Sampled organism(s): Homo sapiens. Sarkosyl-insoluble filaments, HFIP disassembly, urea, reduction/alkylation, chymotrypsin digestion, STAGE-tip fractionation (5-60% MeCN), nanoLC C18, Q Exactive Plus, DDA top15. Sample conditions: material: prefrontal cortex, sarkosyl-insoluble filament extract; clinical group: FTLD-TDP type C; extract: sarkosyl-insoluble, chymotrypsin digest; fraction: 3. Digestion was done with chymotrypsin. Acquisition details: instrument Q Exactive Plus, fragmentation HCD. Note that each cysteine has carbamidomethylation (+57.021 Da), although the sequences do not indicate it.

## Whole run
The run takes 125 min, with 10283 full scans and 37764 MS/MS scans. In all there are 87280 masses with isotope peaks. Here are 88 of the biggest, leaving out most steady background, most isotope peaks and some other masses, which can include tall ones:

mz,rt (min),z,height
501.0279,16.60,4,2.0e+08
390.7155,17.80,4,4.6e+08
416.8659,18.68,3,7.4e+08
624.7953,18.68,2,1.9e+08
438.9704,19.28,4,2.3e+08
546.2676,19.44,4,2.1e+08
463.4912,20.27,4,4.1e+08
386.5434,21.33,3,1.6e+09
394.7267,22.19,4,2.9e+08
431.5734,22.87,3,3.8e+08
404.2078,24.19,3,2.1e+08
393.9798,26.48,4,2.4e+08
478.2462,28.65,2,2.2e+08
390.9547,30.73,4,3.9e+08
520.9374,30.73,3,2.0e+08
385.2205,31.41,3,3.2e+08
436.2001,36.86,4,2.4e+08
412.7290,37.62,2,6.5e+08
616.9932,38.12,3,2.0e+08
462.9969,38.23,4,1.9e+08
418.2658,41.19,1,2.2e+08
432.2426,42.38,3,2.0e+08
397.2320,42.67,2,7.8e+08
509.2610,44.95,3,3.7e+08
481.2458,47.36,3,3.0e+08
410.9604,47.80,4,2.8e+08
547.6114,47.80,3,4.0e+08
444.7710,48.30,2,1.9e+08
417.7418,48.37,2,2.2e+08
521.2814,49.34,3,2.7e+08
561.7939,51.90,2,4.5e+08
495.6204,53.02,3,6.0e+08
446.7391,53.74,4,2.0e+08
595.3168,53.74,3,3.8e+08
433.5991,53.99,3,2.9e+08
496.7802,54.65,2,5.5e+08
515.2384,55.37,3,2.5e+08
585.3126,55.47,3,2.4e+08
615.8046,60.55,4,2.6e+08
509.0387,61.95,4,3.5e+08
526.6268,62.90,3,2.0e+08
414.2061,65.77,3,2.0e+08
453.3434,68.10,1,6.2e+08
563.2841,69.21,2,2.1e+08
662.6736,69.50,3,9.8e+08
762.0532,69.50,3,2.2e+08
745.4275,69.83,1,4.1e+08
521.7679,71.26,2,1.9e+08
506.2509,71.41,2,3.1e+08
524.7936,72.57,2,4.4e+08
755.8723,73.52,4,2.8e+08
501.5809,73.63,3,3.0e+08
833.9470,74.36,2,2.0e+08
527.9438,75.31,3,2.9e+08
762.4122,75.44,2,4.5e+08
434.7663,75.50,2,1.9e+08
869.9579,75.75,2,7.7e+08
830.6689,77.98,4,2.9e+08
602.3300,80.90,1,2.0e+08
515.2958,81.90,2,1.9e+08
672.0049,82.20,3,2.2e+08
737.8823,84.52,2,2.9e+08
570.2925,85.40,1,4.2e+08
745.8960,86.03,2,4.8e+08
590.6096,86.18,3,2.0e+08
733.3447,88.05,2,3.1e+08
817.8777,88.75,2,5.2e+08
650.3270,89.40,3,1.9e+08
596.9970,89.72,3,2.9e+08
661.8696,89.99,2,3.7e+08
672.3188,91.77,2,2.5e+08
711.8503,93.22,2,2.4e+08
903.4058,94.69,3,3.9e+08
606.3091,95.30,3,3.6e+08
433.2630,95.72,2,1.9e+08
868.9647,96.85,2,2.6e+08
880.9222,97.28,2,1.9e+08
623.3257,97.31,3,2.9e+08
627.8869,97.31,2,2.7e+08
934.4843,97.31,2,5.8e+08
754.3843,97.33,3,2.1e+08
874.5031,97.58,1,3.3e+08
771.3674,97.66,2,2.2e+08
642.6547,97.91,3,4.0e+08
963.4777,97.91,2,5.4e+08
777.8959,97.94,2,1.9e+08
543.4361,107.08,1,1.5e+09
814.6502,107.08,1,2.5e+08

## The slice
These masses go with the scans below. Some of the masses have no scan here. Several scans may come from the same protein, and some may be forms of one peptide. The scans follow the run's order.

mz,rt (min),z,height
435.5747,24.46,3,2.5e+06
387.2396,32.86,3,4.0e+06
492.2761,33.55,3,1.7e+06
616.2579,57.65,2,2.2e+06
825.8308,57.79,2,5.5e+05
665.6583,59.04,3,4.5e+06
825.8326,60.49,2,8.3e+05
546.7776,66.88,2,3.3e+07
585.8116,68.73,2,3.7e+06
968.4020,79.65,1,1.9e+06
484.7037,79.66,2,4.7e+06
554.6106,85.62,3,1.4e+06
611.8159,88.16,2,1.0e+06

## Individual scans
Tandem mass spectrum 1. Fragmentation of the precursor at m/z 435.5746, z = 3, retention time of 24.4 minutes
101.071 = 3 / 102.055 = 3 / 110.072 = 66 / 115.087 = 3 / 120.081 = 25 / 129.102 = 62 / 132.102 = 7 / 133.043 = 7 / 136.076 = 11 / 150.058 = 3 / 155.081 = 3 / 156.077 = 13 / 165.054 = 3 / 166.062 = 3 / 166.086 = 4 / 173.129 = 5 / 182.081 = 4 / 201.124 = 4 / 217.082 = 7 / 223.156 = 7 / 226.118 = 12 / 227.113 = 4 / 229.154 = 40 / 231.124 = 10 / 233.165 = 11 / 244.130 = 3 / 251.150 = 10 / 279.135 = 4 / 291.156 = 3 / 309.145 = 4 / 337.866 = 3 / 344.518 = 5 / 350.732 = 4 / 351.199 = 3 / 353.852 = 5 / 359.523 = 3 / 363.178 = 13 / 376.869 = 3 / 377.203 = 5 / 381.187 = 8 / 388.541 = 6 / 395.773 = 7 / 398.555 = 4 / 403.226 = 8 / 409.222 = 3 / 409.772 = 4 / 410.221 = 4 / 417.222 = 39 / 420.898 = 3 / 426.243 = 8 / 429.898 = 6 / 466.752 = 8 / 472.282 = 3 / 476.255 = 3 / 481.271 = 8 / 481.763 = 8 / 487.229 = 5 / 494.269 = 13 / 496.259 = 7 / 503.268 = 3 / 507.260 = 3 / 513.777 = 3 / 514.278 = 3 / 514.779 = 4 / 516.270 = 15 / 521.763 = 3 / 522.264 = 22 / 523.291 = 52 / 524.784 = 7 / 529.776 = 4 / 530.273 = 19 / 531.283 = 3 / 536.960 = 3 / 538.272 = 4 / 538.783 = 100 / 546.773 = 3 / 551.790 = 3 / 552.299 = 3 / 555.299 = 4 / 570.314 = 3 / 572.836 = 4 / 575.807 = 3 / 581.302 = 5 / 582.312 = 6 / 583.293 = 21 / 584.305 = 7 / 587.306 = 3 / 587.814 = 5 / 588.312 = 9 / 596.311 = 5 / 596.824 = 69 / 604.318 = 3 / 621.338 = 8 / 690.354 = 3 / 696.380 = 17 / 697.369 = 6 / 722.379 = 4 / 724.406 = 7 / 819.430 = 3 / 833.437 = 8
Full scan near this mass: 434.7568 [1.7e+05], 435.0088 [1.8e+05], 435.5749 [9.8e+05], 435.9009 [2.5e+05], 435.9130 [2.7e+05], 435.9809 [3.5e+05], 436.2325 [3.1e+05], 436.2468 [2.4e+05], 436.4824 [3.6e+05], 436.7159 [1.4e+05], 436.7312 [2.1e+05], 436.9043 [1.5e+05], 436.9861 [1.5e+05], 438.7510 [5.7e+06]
Peak identities: y1 132.10; y2 229.15; y6 724.41; b2 244.13; b3 381.19; b4 494.27; b5 581.30; b5++ 291.16; b8++ 481.76; b9++ 538.78; b10++ 587.31; b2-H2O 226.12; b3-H2O 363.18; b4-H2O 476.26; b7-NH3++ 409.22; b9-H2O++ 529.78; b9-NH3++ 530.27; precursor-NH3+++ 429.90; int(PRQN) 496.26; immonium Q 101.07; immonium H 110.07
Possible peptides:
1. DKHISPRQNPL: almost certain, 99%
From: Stearoyl-CoA desaturase 5 (SCD5, Q86SK9)

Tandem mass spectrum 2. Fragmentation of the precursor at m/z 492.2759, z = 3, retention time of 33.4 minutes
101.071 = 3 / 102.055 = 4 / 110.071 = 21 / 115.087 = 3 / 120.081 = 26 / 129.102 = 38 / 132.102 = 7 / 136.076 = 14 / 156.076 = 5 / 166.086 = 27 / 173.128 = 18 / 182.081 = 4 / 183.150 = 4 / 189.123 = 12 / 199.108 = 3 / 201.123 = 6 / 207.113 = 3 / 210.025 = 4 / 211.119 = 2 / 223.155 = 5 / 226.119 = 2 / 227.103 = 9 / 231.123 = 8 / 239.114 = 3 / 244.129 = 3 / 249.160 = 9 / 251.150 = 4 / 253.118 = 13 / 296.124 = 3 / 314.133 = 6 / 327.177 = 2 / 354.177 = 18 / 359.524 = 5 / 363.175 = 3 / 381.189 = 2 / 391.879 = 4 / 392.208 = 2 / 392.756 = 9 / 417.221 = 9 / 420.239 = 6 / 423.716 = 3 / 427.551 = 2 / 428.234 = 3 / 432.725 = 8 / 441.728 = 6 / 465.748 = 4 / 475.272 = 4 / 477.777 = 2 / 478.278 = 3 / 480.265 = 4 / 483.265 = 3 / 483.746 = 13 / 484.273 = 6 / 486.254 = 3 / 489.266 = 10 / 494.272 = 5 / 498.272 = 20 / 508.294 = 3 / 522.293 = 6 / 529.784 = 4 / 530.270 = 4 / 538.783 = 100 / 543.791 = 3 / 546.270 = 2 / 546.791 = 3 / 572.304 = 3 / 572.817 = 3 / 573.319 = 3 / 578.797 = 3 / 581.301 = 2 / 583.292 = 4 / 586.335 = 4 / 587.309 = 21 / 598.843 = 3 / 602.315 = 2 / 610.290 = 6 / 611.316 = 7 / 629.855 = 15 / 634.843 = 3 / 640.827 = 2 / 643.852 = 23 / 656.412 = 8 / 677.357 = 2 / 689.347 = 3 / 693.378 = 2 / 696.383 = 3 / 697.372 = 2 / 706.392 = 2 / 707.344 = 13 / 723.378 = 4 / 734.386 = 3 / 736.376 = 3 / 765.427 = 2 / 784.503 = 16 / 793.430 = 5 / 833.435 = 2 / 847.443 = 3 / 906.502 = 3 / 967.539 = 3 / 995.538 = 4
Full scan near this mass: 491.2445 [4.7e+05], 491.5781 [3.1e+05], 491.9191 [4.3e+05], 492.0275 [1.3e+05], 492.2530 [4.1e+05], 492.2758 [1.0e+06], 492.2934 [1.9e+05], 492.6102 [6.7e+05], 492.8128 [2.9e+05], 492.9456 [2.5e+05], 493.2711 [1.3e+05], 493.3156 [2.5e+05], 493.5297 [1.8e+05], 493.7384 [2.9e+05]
Relative to scan 1, this peptide measures about 170.10 Da heavier. Recurring here: scan 1's b2, b3, b4, b5, b9++ and b10++.
Peak identities: y2 189.12; b2 244.13; b3 381.19; b4 494.27; b5 581.30; b9++ 538.78; b10++ 587.31; b11++ 643.85; b2-H2O 226.12; b2-NH3 227.10; b3-H2O 363.18; b9-NH3++ 530.27; b10-NH3++ 578.80; b11-H2O++ 634.84; immonium Q 101.07; immonium H 110.07
Possible peptides:
1. DKHISPRQNPLVA: almost certain, 99%
From: Stearoyl-CoA desaturase 5 (SCD5, Q86SK9)

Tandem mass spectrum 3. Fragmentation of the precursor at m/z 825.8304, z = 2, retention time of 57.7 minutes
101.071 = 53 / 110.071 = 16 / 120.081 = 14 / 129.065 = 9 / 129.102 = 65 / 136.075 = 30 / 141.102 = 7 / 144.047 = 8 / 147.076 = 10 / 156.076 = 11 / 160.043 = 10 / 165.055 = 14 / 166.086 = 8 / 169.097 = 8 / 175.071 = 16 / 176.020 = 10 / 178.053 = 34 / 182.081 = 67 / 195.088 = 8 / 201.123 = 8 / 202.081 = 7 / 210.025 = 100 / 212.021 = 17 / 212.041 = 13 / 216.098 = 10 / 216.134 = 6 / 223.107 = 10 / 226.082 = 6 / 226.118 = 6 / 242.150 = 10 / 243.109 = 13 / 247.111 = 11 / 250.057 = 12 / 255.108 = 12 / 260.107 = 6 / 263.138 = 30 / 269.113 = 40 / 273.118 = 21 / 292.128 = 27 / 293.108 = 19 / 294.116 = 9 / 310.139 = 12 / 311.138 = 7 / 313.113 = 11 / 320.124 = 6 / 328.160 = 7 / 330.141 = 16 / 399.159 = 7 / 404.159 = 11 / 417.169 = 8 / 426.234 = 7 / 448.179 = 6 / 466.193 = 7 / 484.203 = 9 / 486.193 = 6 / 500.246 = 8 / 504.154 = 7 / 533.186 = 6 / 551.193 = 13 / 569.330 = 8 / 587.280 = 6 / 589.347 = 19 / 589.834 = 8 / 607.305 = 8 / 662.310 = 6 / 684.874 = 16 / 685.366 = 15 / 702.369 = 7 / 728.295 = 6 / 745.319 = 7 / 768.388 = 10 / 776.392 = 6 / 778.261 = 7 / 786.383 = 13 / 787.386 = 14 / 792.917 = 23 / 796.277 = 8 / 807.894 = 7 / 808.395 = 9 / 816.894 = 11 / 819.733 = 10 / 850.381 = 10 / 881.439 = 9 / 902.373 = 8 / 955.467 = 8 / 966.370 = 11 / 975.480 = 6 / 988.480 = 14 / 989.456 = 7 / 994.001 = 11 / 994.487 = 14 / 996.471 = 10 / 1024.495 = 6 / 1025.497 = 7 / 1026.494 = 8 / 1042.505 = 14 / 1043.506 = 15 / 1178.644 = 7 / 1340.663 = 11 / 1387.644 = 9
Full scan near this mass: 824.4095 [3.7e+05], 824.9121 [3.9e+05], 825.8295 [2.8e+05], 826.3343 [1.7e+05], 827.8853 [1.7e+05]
Peak identities: y1 182.08; y2 269.11; y4 484.20; b3 273.12; b4 404.16; b5 551.19; b8 796.28; y4-H2O 466.19; b3-H2O 255.11; b5-H2O 533.19; b8-H2O 778.26; immonium Q 101.07; immonium Y 136.08
Possible peptides:
1. GSQMM(ox)GGMGLSNQSSY: highly likely, 95%
From: Heterogeneous nuclear ribonucleoprotein H (HNRNPH1, P31943) (or a close relative)

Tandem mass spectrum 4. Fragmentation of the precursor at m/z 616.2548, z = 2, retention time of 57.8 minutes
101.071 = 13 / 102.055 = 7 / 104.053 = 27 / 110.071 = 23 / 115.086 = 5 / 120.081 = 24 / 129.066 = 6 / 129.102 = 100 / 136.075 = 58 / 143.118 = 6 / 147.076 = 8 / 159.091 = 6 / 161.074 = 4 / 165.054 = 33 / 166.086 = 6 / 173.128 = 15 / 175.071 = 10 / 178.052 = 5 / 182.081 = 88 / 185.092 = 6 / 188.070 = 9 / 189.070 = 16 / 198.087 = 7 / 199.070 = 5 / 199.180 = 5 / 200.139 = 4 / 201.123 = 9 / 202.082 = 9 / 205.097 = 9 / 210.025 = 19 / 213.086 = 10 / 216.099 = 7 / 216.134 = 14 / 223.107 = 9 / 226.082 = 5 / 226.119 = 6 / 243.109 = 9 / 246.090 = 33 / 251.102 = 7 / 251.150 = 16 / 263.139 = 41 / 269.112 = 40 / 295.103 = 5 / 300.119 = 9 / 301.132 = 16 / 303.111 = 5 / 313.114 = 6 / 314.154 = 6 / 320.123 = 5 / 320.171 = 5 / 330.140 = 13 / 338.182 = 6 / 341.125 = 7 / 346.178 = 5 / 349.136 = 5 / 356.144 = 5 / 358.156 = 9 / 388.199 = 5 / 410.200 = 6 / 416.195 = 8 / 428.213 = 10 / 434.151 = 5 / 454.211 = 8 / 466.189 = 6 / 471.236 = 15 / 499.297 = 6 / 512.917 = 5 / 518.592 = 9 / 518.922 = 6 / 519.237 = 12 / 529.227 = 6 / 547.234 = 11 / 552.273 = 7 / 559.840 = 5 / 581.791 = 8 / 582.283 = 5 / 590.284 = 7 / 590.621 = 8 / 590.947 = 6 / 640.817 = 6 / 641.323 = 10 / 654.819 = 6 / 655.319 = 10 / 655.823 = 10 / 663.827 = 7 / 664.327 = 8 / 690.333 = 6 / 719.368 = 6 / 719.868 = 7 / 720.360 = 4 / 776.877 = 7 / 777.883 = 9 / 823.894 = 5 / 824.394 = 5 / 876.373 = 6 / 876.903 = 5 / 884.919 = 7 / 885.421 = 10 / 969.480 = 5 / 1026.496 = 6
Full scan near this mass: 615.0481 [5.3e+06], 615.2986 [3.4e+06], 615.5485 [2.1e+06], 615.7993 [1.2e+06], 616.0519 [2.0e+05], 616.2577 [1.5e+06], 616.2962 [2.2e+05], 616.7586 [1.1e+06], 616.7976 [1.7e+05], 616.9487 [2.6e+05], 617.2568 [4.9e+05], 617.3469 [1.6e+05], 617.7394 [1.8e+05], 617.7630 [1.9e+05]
Peak identities: y1 182.08; y2 269.11; y3 356.14; b2 189.07; b3 246.09; b5 434.15; b6 547.23; b9 876.37; y2-H2O 251.10; y4-H2O 466.19; b6-H2O 529.23; a2 161.07; a6 519.24; int(GGMG) 303.11; int(SNQ) 330.14; immonium Q 101.07; immonium M 104.05; immonium Y 136.08
Possible peptides:
1. MGGMGLSNQSSY: almost certain, 99%
From: Heterogeneous nuclear ribonucleoprotein H (HNRNPH1, P31943) (or a close relative)

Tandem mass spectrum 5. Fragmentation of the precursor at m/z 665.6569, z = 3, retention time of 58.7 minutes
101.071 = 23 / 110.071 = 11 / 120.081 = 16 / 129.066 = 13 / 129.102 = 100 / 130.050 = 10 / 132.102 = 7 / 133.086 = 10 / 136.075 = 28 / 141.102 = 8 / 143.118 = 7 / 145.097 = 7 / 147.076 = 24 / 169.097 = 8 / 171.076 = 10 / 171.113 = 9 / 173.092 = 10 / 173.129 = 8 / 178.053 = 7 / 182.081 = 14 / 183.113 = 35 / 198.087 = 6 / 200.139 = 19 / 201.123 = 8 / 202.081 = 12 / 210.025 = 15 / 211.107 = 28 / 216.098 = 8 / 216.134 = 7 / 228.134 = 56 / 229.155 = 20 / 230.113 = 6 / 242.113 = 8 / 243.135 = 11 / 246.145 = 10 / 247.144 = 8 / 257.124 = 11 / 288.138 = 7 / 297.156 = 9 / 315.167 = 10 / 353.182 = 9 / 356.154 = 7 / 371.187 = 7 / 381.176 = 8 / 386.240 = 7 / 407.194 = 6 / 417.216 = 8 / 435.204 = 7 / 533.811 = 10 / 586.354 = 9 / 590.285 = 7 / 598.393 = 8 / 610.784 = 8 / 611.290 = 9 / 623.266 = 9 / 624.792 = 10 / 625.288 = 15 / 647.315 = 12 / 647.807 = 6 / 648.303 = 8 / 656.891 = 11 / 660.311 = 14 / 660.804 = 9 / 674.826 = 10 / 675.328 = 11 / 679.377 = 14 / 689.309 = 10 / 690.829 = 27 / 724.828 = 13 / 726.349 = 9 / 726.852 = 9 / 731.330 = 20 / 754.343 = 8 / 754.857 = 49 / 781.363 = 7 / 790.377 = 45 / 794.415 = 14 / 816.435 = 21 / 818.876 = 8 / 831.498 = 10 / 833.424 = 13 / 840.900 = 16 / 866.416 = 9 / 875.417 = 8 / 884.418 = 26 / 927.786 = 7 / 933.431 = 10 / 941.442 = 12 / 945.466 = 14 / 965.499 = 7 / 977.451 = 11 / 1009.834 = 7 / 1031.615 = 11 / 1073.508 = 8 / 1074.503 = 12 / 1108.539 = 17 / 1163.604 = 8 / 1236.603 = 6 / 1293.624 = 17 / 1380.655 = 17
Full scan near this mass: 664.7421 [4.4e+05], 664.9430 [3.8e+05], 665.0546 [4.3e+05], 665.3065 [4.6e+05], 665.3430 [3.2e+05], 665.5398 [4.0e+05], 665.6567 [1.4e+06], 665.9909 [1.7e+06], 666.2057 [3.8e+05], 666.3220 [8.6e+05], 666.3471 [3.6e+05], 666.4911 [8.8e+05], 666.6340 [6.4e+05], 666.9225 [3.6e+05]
Peak identities: y1 132.10; y5 679.38; y6 816.44; y8 1108.54; y10 1236.60; y11 1293.62; y11++ 647.32; y12 1380.66; y12++ 690.83; y13++ 726.35; y14++ 754.86; y15++ 790.38; y16++ 840.90; y17++ 884.42; y18++ 941.44; b2 228.13; b3 315.17; y2-H2O 243.14; y17-H2O++ 875.42; b2-NH3 211.11; b3-H2O 297.16; a2 200.14; int(GAS-H2O) 198.09; int(SGG) 202.08; int(GAS) 216.10; int(TAG) 230.11; immonium H 110.07; immonium Y 136.08; y13++ isotope 726.85
Possible peptides:
1. LNSTAGASGGAYEHRYVEL: almost certain, 99%
From: Heterogeneous nuclear ribonucleoprotein H (HNRNPH1, P31943)

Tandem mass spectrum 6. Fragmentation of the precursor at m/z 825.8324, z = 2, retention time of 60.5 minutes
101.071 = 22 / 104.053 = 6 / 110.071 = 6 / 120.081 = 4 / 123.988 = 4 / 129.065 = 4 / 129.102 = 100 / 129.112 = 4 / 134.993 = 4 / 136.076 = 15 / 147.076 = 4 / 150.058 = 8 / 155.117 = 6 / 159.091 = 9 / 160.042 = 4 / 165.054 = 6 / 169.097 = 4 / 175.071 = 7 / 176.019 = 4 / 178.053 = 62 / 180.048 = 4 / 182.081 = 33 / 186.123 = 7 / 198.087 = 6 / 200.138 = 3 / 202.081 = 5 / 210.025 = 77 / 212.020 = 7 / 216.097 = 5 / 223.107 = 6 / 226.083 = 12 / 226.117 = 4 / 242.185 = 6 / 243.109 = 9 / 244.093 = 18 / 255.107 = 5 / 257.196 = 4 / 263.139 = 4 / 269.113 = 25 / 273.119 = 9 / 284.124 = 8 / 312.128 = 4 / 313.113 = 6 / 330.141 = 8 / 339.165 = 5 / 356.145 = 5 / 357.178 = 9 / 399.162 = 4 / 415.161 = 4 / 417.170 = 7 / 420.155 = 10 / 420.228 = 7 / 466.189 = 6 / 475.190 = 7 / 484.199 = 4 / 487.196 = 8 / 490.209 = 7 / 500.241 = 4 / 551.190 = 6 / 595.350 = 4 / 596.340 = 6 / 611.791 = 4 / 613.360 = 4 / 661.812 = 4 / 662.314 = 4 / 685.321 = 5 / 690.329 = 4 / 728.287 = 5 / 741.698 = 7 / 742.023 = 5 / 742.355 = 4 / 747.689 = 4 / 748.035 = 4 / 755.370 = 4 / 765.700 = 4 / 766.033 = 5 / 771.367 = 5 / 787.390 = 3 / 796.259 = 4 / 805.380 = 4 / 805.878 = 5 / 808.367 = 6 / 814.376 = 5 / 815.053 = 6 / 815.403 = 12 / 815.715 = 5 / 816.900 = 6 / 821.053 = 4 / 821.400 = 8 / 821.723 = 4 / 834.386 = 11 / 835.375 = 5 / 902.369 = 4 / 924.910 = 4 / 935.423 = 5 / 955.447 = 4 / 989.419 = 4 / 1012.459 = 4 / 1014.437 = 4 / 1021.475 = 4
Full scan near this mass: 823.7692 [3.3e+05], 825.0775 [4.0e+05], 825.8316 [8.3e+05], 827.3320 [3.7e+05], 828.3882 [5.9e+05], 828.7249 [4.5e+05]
The same precursor as scan 3, but 3 min later. A modification may sit on another residue here, which would move the fragments between the two sites. Shared peaks include that scan's b3, b5, y1, y2 and y4.
Peak identities: y1 182.08; y2 269.11; y3 356.15; y4 484.20; b3 273.12; b4 420.16; b5 551.19; y4-H2O 466.19; b3-H2O 255.11; b5-CH4SO 487.20; b11-CH4SO 989.42; immonium Q 101.07; immonium M 104.05; immonium Y 136.08
Possible peptides:
1. GSQM(ox)MGGMGLSNQSSY: highly likely, 85%
2. GSQMM(ox)GGMGLSNQSSY: less likely, 5%
From: Heterogeneous nuclear ribonucleoprotein H (HNRNPH1, P31943) (or a close relative)

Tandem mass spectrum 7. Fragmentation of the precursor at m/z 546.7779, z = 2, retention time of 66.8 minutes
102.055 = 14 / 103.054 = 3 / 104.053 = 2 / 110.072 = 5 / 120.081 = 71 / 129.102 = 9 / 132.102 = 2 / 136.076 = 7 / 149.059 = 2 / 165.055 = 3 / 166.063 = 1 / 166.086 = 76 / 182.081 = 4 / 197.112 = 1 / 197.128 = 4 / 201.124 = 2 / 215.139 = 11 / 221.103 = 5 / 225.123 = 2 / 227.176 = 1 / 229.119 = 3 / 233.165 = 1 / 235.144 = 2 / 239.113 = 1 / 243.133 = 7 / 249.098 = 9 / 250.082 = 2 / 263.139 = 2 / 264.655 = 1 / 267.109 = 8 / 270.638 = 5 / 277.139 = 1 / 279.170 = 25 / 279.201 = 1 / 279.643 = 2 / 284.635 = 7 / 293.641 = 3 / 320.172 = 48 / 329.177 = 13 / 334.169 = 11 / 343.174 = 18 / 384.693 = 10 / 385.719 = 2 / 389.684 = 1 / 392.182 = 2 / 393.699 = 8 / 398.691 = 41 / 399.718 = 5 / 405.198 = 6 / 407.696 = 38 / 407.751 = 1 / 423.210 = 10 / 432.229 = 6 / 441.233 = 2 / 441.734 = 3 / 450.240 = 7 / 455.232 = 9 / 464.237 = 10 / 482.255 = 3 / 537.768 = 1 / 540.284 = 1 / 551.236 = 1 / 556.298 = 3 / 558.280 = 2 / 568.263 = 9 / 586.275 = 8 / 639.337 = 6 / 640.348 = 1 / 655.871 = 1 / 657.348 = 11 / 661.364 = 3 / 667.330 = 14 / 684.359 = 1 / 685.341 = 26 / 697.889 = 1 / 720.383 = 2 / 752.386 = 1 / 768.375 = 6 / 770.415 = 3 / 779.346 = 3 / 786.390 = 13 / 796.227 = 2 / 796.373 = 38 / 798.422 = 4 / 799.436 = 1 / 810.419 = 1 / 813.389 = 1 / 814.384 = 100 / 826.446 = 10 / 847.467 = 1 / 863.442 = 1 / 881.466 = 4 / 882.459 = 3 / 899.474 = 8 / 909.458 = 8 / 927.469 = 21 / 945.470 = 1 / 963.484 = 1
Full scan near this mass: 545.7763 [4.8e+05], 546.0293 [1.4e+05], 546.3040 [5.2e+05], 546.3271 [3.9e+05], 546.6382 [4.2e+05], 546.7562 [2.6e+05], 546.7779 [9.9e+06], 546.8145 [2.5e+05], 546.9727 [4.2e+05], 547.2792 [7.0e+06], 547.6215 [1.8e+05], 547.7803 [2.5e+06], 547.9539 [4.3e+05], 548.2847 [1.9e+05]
Peak identities: y1 166.09; y2 279.17; y6 826.45; y7++ 482.26; b2 267.11; b3 423.21; b4 586.28; b4++ 293.64; b5 685.34; b5++ 343.17; b6 814.38; b6++ 407.70; b7 927.47; b7++ 464.24; b2-H2O 249.10; b3-H2O 405.20; b4-H2O 568.26; b4-H2O++ 284.64; b5-H2O 667.33; b5-H2O++ 334.17; b6-H2O 796.37; b6-H2O++ 398.69; b7-H2O 909.46; b7-H2O++ 455.23; a1 102.06; a2 239.11; a4 558.28; a5 657.35; a6 786.39; a7 899.47; precursor-H2O++ 537.77; int(VE-CO) 201.12; int(EL-CO) 215.14; int(EL-H2O) 225.12; int(VE) 229.12; int(YV-CO) 235.14; int(EL) 243.13; int(YV) 263.14; int(RY) 320.17; int(YVE) 392.18; int(HRYV) 556.30; immonium H 110.07; immonium F 120.08; immonium Y 136.08
Possible peptides:
1. EHRYVELF: almost certain, 99%
From: Heterogeneous nuclear ribonucleoprotein H (HNRNPH1, P31943)

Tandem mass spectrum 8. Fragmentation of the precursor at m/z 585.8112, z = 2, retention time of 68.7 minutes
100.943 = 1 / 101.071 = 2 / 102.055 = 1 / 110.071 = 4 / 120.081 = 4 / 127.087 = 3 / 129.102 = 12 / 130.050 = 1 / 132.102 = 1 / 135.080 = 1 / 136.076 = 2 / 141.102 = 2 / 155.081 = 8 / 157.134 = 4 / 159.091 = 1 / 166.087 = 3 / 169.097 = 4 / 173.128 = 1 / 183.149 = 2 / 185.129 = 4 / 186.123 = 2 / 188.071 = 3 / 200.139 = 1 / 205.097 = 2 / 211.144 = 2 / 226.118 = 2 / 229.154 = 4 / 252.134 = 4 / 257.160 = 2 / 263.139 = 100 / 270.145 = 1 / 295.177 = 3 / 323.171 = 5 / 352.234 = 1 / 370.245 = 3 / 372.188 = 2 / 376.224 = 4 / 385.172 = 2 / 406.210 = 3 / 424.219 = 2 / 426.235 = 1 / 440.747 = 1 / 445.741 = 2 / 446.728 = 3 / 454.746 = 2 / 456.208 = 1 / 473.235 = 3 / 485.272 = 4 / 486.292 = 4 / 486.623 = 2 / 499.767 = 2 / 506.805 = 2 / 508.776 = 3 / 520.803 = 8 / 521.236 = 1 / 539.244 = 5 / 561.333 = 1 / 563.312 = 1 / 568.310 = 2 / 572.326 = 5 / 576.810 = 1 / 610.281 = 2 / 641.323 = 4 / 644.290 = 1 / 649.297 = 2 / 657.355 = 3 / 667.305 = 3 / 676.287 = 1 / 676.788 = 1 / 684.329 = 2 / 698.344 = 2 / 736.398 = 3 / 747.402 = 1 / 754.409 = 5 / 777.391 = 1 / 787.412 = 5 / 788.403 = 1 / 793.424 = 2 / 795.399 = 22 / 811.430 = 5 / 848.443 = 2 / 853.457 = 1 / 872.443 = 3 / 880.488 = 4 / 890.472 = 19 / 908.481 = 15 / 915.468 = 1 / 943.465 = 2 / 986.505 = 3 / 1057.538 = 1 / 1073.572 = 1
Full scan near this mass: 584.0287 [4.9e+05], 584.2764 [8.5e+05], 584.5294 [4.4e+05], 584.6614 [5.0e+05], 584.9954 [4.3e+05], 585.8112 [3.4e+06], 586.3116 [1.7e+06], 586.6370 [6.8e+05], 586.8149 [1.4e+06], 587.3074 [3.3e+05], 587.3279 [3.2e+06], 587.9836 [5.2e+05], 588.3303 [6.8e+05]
Peak identities: y1 166.09; y2 263.14; y3 376.22; y5 561.33; y7 747.40; y8 848.44; y10++ 508.78; y11 1073.57; b2 155.08; b3 252.13; b4 323.17; b5 424.22; b6 539.24; b7 610.28; b8 667.31; b9 795.40; b10 908.48; b10++ 454.75; y10-H2O++ 499.77; b5-H2O 406.21; b6-H2O 521.24; b8-H2O 649.30; b9-H2O 777.39; b10-H2O 890.47; b10-H2O++ 445.74; a2 127.09; a4 295.18; a10 880.49; precursor-H2O++ 576.81; int(PA-CO) 141.10; int(PA) 169.10; int(IP-CO) 183.15; int(GK) 186.12; int(IP) 211.14; int(GPA) 226.12; int(AGK) 257.16; int(PAT) 270.15; int(AGKI) 370.25; int(DAGK) 372.19; int(PATD) 385.17; int(PATDA) 456.21; immonium F 120.08
Possible peptides:
1. PGPATDAGKIPF: almost certain, 99%
From: Stearoyl-CoA desaturase 5 (SCD5, Q86SK9)

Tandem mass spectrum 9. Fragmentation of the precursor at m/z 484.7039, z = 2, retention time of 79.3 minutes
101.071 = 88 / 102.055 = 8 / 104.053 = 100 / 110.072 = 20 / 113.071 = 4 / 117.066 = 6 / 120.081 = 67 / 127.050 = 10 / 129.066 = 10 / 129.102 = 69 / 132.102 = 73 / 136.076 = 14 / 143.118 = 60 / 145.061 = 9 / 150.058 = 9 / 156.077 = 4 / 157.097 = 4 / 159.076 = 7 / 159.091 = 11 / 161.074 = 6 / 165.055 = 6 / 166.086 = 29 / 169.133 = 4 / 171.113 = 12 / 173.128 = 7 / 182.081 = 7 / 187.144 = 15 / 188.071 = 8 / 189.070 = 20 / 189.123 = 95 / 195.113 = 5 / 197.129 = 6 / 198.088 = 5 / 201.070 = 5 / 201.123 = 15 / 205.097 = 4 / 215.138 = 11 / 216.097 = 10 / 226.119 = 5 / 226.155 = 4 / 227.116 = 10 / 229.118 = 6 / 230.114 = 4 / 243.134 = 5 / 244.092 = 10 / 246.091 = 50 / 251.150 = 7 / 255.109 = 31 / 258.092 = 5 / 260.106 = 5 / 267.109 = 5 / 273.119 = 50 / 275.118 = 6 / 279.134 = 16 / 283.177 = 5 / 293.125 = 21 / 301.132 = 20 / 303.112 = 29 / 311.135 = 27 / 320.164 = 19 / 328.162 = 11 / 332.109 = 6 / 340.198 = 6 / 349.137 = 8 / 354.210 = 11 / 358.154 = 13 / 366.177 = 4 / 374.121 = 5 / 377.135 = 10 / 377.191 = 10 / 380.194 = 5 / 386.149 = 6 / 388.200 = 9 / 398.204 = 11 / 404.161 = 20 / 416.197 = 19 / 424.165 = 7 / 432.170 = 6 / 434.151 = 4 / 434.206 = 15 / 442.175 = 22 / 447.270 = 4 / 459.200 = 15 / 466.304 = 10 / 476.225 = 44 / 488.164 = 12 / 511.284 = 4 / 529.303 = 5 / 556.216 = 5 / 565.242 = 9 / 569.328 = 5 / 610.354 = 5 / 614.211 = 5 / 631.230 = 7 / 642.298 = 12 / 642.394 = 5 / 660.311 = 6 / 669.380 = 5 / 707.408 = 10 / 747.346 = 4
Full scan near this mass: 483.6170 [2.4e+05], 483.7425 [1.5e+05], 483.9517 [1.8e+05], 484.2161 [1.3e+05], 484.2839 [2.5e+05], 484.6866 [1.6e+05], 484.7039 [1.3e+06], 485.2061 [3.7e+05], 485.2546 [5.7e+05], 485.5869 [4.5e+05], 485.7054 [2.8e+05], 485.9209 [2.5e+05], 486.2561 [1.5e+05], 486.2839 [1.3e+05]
Peak identities: y1 132.10; y2 189.12; y3 320.16; y5 434.21; y6 565.24; b2 145.06; b3 273.12; b4 404.16; y2-H2O 171.11; b2-H2O 127.05; b3-H2O 255.11; b4-H2O 386.15; b7-H2O 631.23; a2 117.07; int(MGG) 246.09; int(GGMG) 303.11; immonium Q 101.07; immonium M 104.05
Possible peptides:
1. GSQMMGGMGL: almost certain, 99%
From: Heterogeneous nuclear ribonucleoprotein H (HNRNPH1, P31943) (or a close relative)

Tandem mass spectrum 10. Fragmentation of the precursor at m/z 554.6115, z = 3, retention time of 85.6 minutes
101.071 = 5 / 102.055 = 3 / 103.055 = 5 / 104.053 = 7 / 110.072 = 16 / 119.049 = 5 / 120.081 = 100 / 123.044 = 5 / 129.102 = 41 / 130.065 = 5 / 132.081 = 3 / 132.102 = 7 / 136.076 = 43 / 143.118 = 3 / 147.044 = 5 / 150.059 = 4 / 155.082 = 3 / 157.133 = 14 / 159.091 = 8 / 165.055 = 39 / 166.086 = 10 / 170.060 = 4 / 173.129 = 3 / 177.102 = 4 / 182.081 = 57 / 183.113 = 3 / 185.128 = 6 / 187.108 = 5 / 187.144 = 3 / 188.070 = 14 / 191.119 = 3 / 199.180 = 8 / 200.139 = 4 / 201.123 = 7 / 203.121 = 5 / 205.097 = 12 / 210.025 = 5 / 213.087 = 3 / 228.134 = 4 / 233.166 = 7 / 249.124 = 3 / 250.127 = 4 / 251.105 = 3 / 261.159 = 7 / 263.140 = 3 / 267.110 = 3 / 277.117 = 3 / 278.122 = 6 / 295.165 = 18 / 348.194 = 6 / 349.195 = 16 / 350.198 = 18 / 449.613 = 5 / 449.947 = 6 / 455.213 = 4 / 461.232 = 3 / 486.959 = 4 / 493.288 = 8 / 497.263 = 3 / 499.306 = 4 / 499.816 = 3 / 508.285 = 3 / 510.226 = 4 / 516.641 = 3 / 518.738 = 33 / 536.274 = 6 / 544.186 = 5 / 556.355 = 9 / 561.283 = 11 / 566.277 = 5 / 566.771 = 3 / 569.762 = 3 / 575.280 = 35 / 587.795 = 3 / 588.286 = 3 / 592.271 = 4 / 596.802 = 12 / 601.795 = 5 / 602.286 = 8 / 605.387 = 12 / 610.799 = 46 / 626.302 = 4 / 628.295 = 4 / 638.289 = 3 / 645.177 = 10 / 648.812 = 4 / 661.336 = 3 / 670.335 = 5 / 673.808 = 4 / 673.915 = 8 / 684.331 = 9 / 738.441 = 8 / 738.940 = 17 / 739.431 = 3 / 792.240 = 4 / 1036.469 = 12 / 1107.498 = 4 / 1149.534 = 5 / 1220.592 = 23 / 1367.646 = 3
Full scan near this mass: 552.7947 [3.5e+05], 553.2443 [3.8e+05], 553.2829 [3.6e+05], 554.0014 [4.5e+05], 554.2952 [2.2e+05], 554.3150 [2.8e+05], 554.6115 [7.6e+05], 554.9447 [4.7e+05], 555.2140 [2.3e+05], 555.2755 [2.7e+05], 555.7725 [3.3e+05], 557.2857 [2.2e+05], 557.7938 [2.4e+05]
Peak identities: y1 182.08; y2 295.17; b4 493.29; b9 1036.47; b9++ 518.74; b10++ 575.28; b11 1220.59; b11++ 610.80; b12++ 684.33; b9-NH3++ 510.23; b10-H2O++ 566.28; b10-NH3++ 566.77; b11-H2O++ 601.80; b11-NH3++ 602.29; int(LA-CO) 157.13; int(LA) 185.13; int(IN-CO) 200.14; int(PD) 213.09; int(IN) 228.13; int(FL-CO) 233.17; int(FL) 261.16; int(PDSED) 544.19; immonium E 102.06; immonium H 110.07; immonium F 120.08; immonium Y 136.08
Possible peptides:
1. KINHPDSEDLAFLY: almost certain, 99%
From: Trans-3-hydroxy-L-proline dehydratase (L3HYPDH, Q96EM0)

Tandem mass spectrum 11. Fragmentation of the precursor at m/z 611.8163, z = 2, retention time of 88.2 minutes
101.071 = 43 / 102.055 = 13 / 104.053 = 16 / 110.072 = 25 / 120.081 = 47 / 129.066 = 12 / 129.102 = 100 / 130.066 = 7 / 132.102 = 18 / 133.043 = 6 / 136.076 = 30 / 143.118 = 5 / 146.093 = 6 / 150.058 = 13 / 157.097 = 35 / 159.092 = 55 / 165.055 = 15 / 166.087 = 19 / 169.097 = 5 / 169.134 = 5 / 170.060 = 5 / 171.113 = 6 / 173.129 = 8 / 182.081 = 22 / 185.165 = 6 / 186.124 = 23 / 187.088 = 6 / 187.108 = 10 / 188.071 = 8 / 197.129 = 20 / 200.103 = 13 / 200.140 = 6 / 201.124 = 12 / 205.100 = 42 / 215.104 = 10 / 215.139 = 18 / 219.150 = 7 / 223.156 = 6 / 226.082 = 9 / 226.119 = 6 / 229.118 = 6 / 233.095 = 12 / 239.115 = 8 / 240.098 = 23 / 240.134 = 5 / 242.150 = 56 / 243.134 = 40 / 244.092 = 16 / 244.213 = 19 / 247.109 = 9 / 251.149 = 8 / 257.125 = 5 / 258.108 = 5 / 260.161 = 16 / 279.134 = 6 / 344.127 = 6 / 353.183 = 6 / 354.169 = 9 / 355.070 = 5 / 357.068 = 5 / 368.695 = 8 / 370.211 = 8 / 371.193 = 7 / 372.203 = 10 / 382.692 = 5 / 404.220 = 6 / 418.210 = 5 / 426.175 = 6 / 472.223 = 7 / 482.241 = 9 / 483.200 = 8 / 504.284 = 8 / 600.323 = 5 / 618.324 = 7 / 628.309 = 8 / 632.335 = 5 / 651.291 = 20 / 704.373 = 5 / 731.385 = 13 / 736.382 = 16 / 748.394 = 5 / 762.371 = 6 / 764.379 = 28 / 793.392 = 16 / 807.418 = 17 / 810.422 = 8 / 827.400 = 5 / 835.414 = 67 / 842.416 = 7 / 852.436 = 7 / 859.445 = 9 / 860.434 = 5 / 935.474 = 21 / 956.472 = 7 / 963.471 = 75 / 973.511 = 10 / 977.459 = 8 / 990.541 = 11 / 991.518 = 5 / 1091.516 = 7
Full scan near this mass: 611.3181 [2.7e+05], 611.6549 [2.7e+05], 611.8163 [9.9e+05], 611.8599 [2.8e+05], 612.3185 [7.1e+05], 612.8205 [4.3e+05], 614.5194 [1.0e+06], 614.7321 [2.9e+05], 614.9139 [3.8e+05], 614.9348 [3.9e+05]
Peak identities: y1 132.10; y2 260.16; y8 990.54; b2 233.10; b5 651.29; b6 764.38; b6++ 382.69; b7 835.41; b7++ 418.21; b8 963.47; b8++ 482.24; y2-H2O 242.15; y2-NH3 243.13; y3-H2O 370.21; y3-NH3 371.19; y8-NH3 973.51; a2 205.10; a6 736.38; a7 807.42; a8 935.47; immonium Q 101.07; immonium M 104.05; immonium F 120.08
Possible peptides:
1. TMFRDIAQQL: almost certain, 99%
From: Perilipin-3 (PLIN3, O60664)

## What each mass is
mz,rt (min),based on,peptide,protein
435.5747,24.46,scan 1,DKHISPRQNPL,SCD5
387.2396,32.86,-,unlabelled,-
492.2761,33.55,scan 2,DKHISPRQNPLVA,SCD5
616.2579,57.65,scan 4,MGGMGLSNQSSY,HNRNPH1 (or a close relative)
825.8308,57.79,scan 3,GSQMM(ox)GGMGLSNQSSY,HNRNPH1 (or a close relative)
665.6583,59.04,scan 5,LNSTAGASGGAYEHRYVEL,HNRNPH1
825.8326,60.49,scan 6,GSQM(ox)MGGMGLSNQSSY (site uncertain),HNRNPH1 (or a close relative)
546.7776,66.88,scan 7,EHRYVELF,HNRNPH1
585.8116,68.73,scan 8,PGPATDAGKIPF,SCD5
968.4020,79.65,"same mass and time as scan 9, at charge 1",GSQMMGGMGL,HNRNPH1 (or a close relative)
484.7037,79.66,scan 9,GSQMMGGMGL,HNRNPH1 (or a close relative)
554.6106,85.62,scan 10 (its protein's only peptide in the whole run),KINHPDSEDLAFLY,L3HYPDH (rests on one peptide)
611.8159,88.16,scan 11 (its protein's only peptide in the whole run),TMFRDIAQQL,PLIN3 (rests on one peptide)

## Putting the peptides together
- Scans 1, 2 and 8: 3 peptides of Stearoyl-CoA desaturase 5 (SCD5, Q86SK9). These scans cover residues 2-13 and 251-263 of its 330 residues.
- Scans 3, 4, 5, 6, 7 and 9: 5 peptides of Heterogeneous nuclear ribonucleoprotein H (HNRNPH1, P31943). These scans cover residues 361-380 and 393-408 of its 449 residues. 3 of the peptides could also come from a close relative.